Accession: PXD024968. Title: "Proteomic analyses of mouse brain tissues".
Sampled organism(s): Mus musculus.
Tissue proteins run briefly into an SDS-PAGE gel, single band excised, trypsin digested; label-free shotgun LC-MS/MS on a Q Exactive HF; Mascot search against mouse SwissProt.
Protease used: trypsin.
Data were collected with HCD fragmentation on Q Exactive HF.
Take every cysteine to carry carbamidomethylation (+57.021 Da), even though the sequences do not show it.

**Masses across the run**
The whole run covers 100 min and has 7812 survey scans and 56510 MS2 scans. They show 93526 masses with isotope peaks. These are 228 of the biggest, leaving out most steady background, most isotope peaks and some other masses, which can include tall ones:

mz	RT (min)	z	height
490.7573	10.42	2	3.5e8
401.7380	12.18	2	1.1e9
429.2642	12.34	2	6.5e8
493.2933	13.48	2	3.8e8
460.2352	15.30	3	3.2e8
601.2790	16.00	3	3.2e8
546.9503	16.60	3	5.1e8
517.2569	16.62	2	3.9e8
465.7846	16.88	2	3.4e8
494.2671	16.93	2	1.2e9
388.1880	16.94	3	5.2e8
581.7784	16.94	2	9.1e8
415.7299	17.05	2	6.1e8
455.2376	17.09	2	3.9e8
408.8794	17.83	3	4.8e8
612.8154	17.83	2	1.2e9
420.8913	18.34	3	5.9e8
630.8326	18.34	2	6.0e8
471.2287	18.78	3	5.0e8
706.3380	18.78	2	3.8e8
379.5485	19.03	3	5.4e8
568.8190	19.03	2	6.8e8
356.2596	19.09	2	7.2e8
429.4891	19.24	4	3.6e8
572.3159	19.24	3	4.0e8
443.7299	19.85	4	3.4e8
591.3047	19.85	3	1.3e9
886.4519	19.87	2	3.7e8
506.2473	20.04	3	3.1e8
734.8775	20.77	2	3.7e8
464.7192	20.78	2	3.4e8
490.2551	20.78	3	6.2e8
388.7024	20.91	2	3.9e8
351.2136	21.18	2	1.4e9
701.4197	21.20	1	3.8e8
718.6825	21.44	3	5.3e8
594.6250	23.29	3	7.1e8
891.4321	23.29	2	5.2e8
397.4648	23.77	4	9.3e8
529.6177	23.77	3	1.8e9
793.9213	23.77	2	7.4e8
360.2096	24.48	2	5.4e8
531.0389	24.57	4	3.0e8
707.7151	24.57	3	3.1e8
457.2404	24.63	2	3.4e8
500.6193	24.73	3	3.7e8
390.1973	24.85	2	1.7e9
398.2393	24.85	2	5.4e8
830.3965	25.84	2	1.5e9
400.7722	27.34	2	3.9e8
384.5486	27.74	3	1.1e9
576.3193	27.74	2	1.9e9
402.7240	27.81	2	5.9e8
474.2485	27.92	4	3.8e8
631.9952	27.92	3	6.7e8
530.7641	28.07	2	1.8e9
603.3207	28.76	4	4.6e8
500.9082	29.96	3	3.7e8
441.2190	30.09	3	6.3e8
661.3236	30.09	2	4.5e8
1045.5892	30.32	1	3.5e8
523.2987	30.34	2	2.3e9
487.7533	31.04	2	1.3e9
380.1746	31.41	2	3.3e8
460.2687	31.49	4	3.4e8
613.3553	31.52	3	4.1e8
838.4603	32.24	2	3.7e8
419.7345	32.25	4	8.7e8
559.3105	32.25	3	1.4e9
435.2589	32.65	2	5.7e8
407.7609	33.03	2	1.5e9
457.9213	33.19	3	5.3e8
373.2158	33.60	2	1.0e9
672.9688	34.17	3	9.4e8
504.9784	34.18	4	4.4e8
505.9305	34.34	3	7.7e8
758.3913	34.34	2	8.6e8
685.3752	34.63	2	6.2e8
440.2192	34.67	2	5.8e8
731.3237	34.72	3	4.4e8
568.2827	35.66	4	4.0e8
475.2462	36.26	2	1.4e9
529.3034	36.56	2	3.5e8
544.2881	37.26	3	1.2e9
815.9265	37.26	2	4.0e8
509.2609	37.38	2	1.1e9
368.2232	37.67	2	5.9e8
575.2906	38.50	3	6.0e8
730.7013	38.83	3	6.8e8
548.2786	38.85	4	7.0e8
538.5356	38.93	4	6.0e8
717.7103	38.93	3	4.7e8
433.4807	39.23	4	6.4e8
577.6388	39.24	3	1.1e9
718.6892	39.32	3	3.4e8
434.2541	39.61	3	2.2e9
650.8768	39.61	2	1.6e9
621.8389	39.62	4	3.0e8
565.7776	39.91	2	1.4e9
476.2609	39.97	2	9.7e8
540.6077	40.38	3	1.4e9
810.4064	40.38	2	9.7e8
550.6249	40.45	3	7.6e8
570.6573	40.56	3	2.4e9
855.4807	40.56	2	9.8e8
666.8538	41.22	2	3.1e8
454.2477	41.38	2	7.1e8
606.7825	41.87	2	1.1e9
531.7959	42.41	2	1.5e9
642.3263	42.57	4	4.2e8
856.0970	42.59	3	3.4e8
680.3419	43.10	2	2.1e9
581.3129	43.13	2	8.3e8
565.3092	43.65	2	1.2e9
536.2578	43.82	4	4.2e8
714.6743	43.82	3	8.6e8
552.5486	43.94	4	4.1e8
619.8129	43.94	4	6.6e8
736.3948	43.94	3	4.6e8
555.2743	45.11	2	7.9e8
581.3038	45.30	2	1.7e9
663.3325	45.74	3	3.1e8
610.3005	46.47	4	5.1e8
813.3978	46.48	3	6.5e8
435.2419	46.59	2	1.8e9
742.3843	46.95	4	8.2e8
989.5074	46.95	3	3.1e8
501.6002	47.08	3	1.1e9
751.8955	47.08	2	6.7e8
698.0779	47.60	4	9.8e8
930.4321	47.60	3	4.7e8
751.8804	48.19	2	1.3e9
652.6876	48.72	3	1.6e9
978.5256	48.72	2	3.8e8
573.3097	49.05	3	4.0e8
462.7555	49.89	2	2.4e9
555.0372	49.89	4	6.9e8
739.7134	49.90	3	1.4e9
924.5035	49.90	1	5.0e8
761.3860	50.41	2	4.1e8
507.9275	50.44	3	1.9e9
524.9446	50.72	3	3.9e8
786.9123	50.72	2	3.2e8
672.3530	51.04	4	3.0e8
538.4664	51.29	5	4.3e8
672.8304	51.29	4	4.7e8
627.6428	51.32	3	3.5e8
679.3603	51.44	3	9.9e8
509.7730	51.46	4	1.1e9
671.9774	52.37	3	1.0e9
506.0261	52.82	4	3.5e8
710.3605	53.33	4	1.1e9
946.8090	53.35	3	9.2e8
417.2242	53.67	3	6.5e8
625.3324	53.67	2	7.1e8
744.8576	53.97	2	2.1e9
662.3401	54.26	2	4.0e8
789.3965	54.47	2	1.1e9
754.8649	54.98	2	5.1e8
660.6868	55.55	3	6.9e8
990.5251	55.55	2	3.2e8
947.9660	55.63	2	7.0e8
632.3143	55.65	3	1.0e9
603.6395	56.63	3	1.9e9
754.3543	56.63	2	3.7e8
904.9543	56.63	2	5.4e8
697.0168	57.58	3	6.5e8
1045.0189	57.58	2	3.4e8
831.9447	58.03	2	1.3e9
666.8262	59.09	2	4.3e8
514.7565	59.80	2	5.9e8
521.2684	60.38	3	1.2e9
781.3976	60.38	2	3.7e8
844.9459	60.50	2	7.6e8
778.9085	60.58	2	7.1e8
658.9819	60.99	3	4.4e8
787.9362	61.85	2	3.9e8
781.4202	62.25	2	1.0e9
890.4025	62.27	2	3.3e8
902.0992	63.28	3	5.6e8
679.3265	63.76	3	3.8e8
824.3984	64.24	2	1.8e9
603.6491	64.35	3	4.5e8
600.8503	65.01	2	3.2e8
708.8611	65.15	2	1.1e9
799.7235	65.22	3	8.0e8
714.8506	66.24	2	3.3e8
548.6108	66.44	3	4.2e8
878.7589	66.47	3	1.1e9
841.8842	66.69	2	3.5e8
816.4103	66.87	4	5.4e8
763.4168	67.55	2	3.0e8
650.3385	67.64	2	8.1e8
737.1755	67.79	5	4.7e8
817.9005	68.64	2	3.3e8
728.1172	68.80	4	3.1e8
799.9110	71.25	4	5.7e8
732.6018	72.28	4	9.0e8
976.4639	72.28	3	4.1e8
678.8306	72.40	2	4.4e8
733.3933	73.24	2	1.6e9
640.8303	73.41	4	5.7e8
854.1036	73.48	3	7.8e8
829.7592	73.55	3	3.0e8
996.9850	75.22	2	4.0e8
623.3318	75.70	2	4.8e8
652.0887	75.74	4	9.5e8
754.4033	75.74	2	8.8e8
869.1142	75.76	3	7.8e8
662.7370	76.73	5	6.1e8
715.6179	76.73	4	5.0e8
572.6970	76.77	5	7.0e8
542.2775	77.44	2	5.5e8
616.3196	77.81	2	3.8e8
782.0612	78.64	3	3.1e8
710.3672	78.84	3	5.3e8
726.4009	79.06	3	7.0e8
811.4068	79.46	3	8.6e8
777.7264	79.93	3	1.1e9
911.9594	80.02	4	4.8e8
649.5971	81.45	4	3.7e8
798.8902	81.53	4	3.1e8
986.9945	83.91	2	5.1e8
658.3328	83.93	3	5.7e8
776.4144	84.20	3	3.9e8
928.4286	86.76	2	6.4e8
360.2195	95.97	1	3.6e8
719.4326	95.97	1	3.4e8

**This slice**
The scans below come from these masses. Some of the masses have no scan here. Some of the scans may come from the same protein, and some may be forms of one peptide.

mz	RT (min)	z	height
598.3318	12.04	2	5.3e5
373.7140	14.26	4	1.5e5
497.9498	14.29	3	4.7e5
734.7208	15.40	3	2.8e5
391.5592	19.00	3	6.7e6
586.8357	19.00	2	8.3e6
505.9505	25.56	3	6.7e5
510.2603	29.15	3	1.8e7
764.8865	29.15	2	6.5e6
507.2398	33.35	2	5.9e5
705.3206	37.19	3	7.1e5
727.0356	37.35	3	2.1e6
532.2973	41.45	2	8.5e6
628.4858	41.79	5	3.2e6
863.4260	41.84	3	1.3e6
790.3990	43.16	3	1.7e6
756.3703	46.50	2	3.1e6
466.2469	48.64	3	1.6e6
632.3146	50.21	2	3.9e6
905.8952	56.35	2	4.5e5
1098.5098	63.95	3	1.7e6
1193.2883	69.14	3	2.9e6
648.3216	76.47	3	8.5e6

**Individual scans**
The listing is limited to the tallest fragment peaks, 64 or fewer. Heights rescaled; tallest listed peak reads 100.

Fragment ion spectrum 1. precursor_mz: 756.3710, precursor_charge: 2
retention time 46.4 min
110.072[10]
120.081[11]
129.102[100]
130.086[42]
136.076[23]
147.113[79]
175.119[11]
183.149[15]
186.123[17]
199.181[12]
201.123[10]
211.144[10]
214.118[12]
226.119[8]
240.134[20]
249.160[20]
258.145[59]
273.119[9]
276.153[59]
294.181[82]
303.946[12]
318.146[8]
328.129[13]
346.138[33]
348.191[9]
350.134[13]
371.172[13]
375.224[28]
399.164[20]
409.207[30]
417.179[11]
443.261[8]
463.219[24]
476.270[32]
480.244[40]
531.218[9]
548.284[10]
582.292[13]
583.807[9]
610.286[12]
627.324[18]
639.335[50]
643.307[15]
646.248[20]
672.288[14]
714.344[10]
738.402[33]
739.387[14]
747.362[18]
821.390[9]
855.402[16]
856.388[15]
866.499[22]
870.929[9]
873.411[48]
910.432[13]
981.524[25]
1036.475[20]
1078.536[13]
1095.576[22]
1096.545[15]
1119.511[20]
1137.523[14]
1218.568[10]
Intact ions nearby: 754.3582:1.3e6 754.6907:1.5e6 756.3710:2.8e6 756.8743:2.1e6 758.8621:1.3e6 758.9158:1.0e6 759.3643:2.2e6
Leading candidate: (pyro)-QFSANDKVYTVEK - confident, 99%
Identified fragments:
147.113 → y1
276.153 → y2
375.224 → y3
476.270 → y4
639.335 → y5
738.402 → y6
866.499 → y7
981.524 → y8
1095.576 → y9
548.284 → y9²⁺
583.807 → y10²⁺
627.324 → y11²⁺
346.138 → b3
417.179 → b4
531.218 → b5
646.248 → b6
873.411 → b8
1036.475 → b9
1137.523 → b10
129.102 → y1-H2O
130.086 → y1-NH3
258.145 → y2-H2O
1078.536 → y9-NH3
328.129 → b3-H2O
399.164 → b4-H2O
855.402 → b8-H2O
856.388 → b8-NH3
1119.511 → b10-H2O
1218.568 → b11-H2O
610.286 → b11-NH3²⁺
318.146 → a3
747.362 → parent-H2O²⁺
201.123 → int. TV
273.119 → int. SAN
120.081 → imm. F
136.076 → imm. Y

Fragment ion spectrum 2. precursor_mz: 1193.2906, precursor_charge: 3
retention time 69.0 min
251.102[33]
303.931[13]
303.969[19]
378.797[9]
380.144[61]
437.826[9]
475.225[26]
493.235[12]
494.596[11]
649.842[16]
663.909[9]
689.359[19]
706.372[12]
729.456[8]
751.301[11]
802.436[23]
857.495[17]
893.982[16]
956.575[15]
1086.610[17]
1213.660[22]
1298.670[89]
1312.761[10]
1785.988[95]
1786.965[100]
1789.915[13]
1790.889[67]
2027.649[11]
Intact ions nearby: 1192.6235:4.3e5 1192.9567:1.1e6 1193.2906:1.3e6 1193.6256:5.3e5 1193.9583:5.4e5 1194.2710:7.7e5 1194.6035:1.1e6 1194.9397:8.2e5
Leading candidate: TIIQHRHPFIEWARPPQPSGVDKANEMPAPR picked at isotope +2 - doubtful, 30%
Identified fragments:
1790.889 → y17
1785.988 → b14

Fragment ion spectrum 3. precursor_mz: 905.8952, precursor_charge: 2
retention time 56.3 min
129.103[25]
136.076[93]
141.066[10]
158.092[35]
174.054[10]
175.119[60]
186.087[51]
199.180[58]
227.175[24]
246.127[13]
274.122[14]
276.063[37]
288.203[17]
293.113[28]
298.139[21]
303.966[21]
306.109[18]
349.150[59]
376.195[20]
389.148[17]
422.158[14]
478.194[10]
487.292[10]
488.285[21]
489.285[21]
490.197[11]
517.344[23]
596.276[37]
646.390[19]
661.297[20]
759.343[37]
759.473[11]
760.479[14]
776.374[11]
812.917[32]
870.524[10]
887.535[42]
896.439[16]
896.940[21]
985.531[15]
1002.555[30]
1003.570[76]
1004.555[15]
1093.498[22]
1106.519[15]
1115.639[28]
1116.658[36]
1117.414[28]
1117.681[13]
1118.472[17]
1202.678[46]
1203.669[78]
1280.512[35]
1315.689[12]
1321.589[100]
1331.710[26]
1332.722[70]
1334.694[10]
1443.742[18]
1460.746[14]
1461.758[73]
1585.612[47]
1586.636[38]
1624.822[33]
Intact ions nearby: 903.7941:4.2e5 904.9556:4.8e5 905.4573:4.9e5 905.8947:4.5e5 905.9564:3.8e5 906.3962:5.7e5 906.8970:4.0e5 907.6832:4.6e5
Leading candidate: DCLTPMGMTSENVAER - fairly confident, 90%
Identified fragments:
175.119 → y1
1093.498 → y10
1321.589 → y12
661.297 → y12²⁺
276.063 → b2
389.148 → b3
490.197 → b4
158.092 → y1-NH3
Another precursor seems to contribute: NAYEESLDQLETLKR (2+), giving b2 186.087, b3 349.150, b4 478.194, y4 517.344, y5 646.390, y6 759.473, y7 887.535, y8 1002.555, y9 1115.639, y10 1202.678, y11 1331.710

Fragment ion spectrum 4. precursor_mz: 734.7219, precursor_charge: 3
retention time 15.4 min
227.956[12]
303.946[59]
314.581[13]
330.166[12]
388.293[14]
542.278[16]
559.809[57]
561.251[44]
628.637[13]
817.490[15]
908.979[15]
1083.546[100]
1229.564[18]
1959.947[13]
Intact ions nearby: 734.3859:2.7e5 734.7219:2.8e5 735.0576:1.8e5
Leading candidate: none found

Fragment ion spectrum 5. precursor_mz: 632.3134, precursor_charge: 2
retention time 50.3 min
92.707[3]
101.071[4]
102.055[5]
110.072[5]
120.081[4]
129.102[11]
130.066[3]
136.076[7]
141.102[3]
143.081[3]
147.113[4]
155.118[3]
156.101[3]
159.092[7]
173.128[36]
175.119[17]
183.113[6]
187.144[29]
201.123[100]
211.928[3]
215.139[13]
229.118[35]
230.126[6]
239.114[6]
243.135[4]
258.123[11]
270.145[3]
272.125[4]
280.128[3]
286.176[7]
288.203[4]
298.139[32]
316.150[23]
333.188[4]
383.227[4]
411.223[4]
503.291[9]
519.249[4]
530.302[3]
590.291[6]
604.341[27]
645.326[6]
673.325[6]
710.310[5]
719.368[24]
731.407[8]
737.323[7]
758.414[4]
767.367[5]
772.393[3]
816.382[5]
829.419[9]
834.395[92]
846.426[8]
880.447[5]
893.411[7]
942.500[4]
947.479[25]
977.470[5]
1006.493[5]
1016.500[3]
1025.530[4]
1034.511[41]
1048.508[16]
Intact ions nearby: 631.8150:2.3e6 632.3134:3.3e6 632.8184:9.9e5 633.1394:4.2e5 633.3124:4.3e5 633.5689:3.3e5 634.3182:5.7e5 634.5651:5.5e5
Leading candidate: DLSIDDTSQIR picked at isotope +1 - fairly confident, 90%
Identified fragments:
175.119 → y1
288.203 → y2
503.291 → y4
604.341 → y5
719.368 → y6
834.395 → y7
947.479 → y8
1034.511 → y9
229.118 → b2
316.150 → b3
816.382 → y7-H2O
1016.500 → y9-H2O
298.139 → b3-H2O
411.223 → b4-H2O
201.123 → a2
101.071 → imm. Q

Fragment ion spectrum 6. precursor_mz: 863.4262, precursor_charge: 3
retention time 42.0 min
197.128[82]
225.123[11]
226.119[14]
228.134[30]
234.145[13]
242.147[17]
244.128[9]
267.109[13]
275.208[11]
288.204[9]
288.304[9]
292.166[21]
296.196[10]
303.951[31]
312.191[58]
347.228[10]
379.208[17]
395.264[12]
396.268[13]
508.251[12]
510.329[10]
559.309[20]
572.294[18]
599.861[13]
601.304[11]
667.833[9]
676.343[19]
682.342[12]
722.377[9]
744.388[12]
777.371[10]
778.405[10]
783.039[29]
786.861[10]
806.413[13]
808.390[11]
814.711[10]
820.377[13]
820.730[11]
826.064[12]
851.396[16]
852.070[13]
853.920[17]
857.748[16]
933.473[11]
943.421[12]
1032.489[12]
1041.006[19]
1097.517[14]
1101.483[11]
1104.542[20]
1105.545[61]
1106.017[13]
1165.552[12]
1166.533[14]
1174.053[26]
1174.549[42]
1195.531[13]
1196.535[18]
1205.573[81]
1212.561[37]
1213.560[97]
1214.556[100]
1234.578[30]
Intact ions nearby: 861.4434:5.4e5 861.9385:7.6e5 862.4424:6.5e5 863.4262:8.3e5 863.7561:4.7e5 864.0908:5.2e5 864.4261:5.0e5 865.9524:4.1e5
Leading candidate: no confident match

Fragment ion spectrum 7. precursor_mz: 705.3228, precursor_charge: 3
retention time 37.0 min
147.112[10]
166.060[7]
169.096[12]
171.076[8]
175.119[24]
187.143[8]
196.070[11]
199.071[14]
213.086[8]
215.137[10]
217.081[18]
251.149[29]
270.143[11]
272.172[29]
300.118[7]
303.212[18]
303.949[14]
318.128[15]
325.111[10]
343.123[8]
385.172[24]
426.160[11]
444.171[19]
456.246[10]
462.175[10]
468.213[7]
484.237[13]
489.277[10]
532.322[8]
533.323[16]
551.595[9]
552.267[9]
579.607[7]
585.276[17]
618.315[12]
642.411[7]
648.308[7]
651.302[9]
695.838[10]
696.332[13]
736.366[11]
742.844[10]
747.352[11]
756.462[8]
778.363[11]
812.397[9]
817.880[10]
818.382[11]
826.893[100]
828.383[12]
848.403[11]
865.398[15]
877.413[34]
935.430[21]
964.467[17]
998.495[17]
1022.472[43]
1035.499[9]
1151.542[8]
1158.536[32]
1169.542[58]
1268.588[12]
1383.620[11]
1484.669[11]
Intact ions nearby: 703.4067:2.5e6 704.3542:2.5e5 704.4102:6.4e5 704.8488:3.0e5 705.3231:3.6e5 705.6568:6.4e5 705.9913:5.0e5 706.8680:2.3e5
Leading candidate: GSSETPATDVFSSTEEGEKR - confident, 99%
Identified fragments:
175.119 → y1
303.212 → y2
489.277 → y4
618.315 → y5
747.352 → y6
848.403 → y7
935.430 → y8
1022.472 → y9
1169.542 → y10
585.276 → y10²⁺
1268.588 → y11
1383.620 → y12
1484.669 → y13
742.844 → y13²⁺
778.363 → y14²⁺
826.893 → y15²⁺
877.413 → y16²⁺
462.175 → b5
1151.542 → y10-H2O
817.880 → y15-H2O²⁺
818.382 → y15-NH3²⁺
343.123 → b4-H2O
444.171 → b5-H2O
169.096 → int. PA
199.071 → int. SE-H2O
217.081 → int. SE
270.143 → int. TPA
300.118 → int. SET-H2O
318.128 → int. SET
385.172 → int. PATD
484.237 → int. PATDV

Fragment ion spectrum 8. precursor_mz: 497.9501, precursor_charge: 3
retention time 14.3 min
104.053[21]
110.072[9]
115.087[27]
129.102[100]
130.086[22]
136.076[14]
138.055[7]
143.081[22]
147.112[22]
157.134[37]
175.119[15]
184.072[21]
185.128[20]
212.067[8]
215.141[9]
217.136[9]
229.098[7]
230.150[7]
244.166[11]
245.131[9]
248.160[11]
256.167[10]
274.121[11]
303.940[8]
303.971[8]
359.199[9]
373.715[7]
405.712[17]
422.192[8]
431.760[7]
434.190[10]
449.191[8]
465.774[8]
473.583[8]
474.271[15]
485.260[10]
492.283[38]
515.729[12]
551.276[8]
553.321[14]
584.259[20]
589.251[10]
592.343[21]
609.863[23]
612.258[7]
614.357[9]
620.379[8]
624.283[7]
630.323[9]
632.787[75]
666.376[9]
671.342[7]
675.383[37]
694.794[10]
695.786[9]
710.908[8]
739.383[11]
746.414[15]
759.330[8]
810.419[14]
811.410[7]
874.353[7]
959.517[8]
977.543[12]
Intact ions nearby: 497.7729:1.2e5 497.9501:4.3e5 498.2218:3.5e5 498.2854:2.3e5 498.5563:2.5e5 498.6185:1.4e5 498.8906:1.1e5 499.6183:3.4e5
Leading candidate: AAMLKDNKKPFTK - confident, 99%
Identified fragments:
147.112 → y1
248.160 → y2
492.283 → y4
620.379 → y5
431.760 → y7²⁺
977.543 → y8
553.321 → y9²⁺
609.863 → y10²⁺
675.383 → y11²⁺
710.908 → y12²⁺
143.081 → b2
274.121 → b3
630.323 → b6
129.102 → y1-H2O
130.086 → y1-NH3
230.150 → y2-H2O
474.271 → y4-H2O
666.376 → y11-H2O²⁺
115.087 → a2
104.053 → imm. M
Another precursor seems to contribute: ALAM(ox)GYKPK (2+), giving b2 185.128, y2 244.166, b3 256.167, y5 592.343, y6 739.383, y7 810.419

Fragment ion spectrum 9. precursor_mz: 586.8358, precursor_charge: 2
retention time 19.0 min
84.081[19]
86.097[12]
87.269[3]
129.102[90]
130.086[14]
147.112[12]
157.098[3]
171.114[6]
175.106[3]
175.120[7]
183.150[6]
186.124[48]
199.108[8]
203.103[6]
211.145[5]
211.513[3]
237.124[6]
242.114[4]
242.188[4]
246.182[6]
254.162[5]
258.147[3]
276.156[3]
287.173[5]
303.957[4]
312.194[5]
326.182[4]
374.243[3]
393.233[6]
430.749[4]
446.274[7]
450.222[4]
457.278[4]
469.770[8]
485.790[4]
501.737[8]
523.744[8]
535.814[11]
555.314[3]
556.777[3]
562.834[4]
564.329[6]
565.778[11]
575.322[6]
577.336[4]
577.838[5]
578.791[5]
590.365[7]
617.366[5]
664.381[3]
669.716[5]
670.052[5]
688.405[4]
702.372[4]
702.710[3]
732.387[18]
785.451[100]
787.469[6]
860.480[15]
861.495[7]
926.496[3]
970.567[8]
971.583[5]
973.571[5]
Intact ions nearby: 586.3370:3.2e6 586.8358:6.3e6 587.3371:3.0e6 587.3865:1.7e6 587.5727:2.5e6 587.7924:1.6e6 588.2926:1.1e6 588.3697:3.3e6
Leading candidate: TTGKPIEASIR - confident, 98%
Identified fragments:
175.120 → y1
446.274 → y4
575.322 → y5
688.405 → y6
785.451 → y7
393.233 → y7²⁺
457.278 → y8²⁺
970.567 → y9
485.790 → y9²⁺
203.103 → b2
242.114 → b3-H2O
175.106 → a2
577.838 → parent-H2O²⁺
287.173 → int. TGK
84.081 → imm. K-NH3
86.097 → imm. L/I
Another precursor seems to contribute: TPIKDAATGAVK (2+), giving y1 147.112, b2 199.108, y2 246.182, b3 312.194, y4 374.243, b5 555.314, y7 617.366, y8 732.387, b10 926.496, y10 973.571

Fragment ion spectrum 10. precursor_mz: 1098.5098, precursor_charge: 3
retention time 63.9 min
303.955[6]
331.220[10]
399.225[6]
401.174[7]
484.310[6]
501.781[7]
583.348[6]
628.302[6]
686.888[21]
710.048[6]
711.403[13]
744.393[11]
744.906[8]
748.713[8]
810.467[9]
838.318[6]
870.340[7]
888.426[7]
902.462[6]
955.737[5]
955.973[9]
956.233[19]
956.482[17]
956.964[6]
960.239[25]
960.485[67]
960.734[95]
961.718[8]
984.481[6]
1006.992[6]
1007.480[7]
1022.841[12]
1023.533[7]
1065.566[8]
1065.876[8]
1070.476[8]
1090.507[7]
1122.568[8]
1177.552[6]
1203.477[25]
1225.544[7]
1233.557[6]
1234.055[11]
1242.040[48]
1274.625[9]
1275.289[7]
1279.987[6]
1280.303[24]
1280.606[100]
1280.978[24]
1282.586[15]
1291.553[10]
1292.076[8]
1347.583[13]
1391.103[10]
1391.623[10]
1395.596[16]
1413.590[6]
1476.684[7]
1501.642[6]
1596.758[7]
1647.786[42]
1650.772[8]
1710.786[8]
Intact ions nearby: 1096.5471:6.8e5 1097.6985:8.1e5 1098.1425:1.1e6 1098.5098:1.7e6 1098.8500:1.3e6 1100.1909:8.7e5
Leading candidate: LVEGLAQVPQ(deam)GHCEEHLDPLSIYCEQDR - doubtful, 30%; or LVEGLAQVPQGHCEEHLDPLSIYCEQDR picked at isotope +1 - doubtful, 25%
Identified fragments (best match):
870.340 → y6
1070.476 → y8
1280.606 → y10
1395.596 → y11
1292.076 → y21²⁺
1391.623 → y23²⁺
1476.684 → y25²⁺
399.225 → b4
583.348 → b6
711.403 → b7
810.467 → b8
1007.480 → b18²⁺
401.174 → y3-NH3
1233.557 → y20-H2O²⁺
1347.583 → y22-NH3²⁺
1234.055 → y20-H2O²⁺+i

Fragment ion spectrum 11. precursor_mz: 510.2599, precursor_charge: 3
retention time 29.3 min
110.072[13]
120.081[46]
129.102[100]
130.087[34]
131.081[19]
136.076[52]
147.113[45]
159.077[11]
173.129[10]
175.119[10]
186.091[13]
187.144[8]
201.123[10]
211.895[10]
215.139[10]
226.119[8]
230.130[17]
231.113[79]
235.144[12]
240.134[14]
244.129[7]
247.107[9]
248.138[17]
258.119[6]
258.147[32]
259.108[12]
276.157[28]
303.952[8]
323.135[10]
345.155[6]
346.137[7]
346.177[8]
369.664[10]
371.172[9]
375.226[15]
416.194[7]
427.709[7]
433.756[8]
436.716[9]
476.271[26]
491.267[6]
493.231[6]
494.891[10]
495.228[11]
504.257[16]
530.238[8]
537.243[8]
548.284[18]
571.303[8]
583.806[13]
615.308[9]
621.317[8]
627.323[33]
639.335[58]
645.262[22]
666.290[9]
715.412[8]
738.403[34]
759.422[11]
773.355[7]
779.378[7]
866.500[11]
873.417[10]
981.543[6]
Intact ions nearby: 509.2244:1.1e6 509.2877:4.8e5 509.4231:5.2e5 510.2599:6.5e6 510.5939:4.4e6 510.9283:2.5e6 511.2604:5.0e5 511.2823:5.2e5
Relative to scan 1, this peptide measures about 17.03 Da heavier. Recurring here: that scan's y3, y4, y5, y6, y7, y8, y9²⁺ and y10²⁺.
Leading candidate: QFSANDKVYTVEK - confident, 99%
Identified fragments:
147.113 → y1
276.157 → y2
375.226 → y3
476.271 → y4
639.335 → y5
738.403 → y6
866.500 → y7
433.756 → y7²⁺
981.543 → y8
491.267 → y8²⁺
548.284 → y9²⁺
583.806 → y10²⁺
627.323 → b11²⁺
129.102 → y1-H2O
130.087 → y1-NH3
258.147 → y2-H2O
230.130 → y4-NH3²⁺
621.317 → y5-H2O
258.119 → b2-H2O
259.108 → b2-NH3
345.155 → b3-H2O
346.137 → b3-NH3
416.194 → b4-H2O
530.238 → b5-H2O
645.262 → b6-H2O
773.355 → b7-H2O
873.417 → b8-NH3
436.716 → b8-H2O²⁺
248.138 → a2
504.257 → parent-H2O³⁺
131.081 → int. SA-CO
159.077 → int. SA
173.129 → int. TV-CO
201.123 → int. TV
244.129 → int. DK
493.231 → int. YTVE
120.081 → imm. F
136.076 → imm. Y

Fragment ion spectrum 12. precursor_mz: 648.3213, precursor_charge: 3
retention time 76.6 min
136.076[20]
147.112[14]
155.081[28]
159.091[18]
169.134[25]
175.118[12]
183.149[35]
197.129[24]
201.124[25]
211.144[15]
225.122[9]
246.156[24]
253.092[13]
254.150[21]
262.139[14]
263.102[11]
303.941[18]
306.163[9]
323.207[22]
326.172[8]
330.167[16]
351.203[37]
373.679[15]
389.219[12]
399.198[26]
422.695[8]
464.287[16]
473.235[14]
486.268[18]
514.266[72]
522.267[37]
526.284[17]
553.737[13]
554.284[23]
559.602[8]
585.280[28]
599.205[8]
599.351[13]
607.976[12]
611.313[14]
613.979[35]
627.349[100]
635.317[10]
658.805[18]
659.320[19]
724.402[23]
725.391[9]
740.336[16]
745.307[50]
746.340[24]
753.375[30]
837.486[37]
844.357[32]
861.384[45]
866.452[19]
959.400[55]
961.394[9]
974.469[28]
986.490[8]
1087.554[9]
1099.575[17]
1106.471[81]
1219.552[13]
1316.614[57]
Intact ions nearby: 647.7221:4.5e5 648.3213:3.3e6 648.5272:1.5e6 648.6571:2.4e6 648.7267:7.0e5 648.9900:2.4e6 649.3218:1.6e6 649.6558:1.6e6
Leading candidate: LPGPVYPIFDVCWHDK - confident, 99%
Identified fragments:
147.112 → y1
262.139 → y2
399.198 → y3
585.280 → y4
745.307 → y5
422.695 → y6²⁺
959.400 → y7
1106.471 → y8
553.737 → y8²⁺
1219.552 → y9
1316.614 → y10
658.805 → y10²⁺
740.336 → y11²⁺
211.144 → b2
464.287 → b5
627.349 → b6
724.402 → b7
837.486 → b8
1099.575 → b10
183.149 → a2
599.351 → a6
155.081 → int. PG
169.134 → int. PV-CO
197.129 → int. PV
253.092 → int. HD
254.150 → int. GPV
263.102 → int. FD
351.203 → int. PGPV
473.235 → int. PIFD
514.266 → int. PGPVY
599.205 → int. CWHD
611.313 → int. PGPVYP
136.076 → imm. Y
159.091 → imm. W

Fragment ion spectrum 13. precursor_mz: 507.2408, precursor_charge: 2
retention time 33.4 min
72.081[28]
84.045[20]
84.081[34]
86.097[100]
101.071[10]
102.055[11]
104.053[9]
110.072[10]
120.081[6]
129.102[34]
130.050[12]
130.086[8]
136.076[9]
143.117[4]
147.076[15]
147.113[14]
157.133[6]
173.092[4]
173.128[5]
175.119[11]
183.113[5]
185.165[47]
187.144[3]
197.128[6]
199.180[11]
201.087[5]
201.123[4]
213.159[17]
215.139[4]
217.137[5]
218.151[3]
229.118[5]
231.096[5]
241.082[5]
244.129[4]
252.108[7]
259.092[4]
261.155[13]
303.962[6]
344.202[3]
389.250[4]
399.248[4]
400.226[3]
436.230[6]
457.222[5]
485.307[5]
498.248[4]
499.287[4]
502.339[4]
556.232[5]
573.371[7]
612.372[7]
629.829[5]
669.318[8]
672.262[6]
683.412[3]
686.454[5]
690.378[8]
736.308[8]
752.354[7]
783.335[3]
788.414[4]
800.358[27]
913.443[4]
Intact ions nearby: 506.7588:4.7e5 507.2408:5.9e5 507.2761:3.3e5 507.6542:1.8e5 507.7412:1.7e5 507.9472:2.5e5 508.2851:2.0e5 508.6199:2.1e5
Leading candidate: unassigned

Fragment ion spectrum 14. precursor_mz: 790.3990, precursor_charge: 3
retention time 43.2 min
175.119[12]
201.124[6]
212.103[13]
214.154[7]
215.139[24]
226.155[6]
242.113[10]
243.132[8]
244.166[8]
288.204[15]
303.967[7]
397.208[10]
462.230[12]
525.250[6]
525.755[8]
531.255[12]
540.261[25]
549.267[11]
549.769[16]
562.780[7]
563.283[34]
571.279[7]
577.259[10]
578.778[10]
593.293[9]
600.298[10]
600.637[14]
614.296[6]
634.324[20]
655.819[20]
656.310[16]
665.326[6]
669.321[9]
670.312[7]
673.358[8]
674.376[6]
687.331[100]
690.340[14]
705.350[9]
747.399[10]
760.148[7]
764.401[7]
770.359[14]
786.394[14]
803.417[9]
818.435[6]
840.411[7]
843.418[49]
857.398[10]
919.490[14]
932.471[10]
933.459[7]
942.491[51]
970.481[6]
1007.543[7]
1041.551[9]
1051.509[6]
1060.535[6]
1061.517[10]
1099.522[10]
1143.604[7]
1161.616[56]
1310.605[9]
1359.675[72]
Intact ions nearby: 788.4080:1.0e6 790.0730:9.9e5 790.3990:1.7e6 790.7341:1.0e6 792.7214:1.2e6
Leading candidate: ASTPKEQDLEGATVVGVPGEEQK - fairly confident, 90%
Identified fragments:
687.331 → y6
786.394 → y7
843.418 → y8
942.491 → y9
1041.551 → y10
857.398 → b8
970.481 → b9
1099.522 → b10
578.778 → b11²⁺
614.296 → b12²⁺
669.321 → y6-H2O
670.312 → y6-NH3
563.283 → y11-NH3²⁺
242.113 → b3-H2O
1310.605 → b13-H2O
655.819 → b13-H2O²⁺
656.310 → b13-NH3²⁺
705.350 → b14-H2O²⁺

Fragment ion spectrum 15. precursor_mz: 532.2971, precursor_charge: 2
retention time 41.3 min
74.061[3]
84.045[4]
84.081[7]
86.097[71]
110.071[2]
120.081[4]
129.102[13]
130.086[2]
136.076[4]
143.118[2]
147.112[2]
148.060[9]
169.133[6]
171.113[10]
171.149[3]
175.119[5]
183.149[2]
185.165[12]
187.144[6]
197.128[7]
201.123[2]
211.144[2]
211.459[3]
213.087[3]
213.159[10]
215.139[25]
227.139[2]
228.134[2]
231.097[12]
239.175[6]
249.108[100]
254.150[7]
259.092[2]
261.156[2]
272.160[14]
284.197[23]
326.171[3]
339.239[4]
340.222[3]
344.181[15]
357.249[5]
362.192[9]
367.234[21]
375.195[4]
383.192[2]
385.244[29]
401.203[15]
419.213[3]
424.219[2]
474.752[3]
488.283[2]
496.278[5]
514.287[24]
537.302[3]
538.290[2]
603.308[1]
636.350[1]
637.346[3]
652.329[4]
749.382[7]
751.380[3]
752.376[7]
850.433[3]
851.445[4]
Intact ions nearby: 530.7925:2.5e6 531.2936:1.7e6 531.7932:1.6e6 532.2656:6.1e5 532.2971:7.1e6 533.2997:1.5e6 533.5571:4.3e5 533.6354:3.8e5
Leading candidate: unidentified

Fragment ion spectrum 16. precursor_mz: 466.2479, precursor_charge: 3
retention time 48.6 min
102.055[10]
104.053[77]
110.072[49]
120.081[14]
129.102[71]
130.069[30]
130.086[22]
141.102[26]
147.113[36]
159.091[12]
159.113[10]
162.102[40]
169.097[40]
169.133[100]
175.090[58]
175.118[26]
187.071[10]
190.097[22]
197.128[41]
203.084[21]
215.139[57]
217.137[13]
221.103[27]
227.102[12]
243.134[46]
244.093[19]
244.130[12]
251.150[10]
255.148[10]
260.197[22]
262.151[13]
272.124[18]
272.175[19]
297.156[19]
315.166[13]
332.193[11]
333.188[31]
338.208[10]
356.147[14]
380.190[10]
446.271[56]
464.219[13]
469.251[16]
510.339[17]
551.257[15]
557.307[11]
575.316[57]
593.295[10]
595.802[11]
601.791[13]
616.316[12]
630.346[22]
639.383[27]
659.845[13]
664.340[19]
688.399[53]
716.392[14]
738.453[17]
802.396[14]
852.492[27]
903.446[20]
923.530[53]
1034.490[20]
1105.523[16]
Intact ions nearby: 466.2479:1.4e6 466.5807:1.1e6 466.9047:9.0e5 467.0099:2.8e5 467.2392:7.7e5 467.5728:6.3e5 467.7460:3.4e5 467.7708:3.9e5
Leading candidate: MADGVANVEHILK - confident, 99%
Identified fragments:
147.113 → y1
260.197 → y2
510.339 → y4
639.383 → y5
738.453 → y6
852.492 → y7
923.530 → y8
203.084 → b2
129.102 → y1-H2O
130.086 → y1-NH3
175.090 → a2
244.093 → int. ADG
272.124 → int. DGV
380.190 → int. EHI
102.055 → imm. E
104.053 → imm. M
110.072 → imm. H

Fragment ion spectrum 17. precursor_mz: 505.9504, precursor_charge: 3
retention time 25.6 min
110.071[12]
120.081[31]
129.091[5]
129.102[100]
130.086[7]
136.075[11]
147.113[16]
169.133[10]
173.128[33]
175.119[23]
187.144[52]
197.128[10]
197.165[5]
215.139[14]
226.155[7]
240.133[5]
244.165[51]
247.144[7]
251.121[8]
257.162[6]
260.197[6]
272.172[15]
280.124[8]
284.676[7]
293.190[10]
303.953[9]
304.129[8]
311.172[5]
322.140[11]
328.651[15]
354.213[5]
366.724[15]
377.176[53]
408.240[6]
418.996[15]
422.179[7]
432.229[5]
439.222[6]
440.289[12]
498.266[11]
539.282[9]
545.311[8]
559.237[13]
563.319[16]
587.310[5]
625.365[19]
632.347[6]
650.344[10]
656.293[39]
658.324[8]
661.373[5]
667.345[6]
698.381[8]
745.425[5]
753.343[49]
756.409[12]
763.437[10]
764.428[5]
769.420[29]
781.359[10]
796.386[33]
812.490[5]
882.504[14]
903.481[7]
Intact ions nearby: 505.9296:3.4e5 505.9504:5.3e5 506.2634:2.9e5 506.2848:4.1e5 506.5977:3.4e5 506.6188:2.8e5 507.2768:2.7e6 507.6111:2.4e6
Leading candidate: KKQEVFMANPVPK - confident, 99%
Identified fragments:
147.113 → y1
244.165 → y2
440.289 → y4
625.365 → y6
756.409 → y7
903.481 → y8
129.102 → b2²⁺
587.310 → b10²⁺
130.086 → y1-NH3
226.155 → y2-H2O
311.172 → int. NPV
120.081 → imm. F
Another precursor seems to contribute: SIKGYTLPPHCSR (3+), giving y1 175.119, y3 422.179, y4 559.237, y5 656.293, y6 753.343, b7 763.437

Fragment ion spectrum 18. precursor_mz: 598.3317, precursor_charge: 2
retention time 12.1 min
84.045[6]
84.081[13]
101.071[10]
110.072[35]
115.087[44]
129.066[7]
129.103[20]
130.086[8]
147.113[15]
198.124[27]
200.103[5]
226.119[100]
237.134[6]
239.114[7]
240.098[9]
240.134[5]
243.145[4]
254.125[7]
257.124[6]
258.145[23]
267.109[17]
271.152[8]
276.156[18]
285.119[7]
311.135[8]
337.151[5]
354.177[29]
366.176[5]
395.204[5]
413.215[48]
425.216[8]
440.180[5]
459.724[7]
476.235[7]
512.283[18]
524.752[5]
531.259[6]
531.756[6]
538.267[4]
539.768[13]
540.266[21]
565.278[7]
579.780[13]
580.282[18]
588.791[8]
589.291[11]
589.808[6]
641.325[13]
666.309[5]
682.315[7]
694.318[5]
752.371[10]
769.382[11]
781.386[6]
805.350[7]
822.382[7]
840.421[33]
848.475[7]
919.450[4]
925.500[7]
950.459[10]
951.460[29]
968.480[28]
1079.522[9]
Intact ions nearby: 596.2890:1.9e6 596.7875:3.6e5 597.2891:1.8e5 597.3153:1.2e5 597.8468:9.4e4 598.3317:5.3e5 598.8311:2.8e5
Leading candidate: NRPPLAAGANSK - fairly confident, 90%
Identified fragments:
147.113 → y1
925.500 → y10
271.152 → b2
848.475 → b9
129.103 → y1-H2O
130.086 → y1-NH3
254.125 → b2-NH3
589.808 → parent-NH3²⁺
84.081 → imm. K-NH3

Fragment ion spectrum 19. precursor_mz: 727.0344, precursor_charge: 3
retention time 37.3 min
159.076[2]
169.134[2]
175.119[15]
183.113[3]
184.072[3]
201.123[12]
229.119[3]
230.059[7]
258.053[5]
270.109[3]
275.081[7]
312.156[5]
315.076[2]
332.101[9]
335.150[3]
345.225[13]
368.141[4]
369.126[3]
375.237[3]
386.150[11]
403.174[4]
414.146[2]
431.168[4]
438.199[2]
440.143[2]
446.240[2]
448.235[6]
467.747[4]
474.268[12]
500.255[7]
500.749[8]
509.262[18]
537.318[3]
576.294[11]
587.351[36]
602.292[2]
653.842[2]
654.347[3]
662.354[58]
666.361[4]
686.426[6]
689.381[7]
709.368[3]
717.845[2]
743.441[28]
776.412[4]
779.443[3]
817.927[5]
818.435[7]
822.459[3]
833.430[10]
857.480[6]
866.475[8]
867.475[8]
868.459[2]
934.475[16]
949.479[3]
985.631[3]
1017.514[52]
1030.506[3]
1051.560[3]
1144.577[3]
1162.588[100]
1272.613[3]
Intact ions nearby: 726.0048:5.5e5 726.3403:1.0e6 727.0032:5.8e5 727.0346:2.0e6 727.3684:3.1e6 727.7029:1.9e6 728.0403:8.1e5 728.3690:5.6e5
Leading candidate: no reliable match

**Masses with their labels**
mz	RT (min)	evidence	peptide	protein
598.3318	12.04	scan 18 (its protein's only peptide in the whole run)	NRPPLAAGANSK	Tmpo (rests on one peptide)
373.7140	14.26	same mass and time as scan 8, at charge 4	AAMLKDNKKPFTK	Acads
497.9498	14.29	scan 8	AAMLKDNKKPFTK	Acads
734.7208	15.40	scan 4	unassigned	-
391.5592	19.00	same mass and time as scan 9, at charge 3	TTGKPIEASIR	Anxa6
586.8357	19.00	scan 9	TTGKPIEASIR	Anxa6
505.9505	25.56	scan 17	KKQEVFMANPVPK	Dhrs7c
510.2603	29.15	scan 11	QFSANDKVYTVEK	Pgm1
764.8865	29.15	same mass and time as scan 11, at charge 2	QFSANDKVYTVEK	Pgm1
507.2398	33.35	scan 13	unassigned	-
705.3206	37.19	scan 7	GSSETPATDVFSSTEEGEKR	Psmd12
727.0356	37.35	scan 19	unassigned	-
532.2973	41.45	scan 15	unassigned	-
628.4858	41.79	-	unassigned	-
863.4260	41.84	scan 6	unassigned	-
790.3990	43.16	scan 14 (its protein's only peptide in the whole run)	ASTPKEQDLEGATVVGVPGEEQK	Mapt (rests on one peptide)
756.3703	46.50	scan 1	(pyro)-QFSANDKVYTVEK	Pgm1
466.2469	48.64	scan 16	MADGVANVEHILK	Nt5c3a
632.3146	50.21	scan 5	DLSIDDTSQIR picked at isotope +1	Ttn
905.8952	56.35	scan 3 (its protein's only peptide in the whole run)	DCLTPMGMTSENVAER	Acaa1a (rests on one peptide)
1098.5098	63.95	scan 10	LVEGLAQVPQ(deam)GHCEEHLDPLSIYCEQDR (only a guess)	Trim72, if the peptide is right
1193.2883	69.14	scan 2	TIIQHRHPFIEWARPPQPSGVDKANEMPAPR picked at isotope +2 (only a guess)	-
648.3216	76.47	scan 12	LPGPVYPIFDVCWHDK	Trim72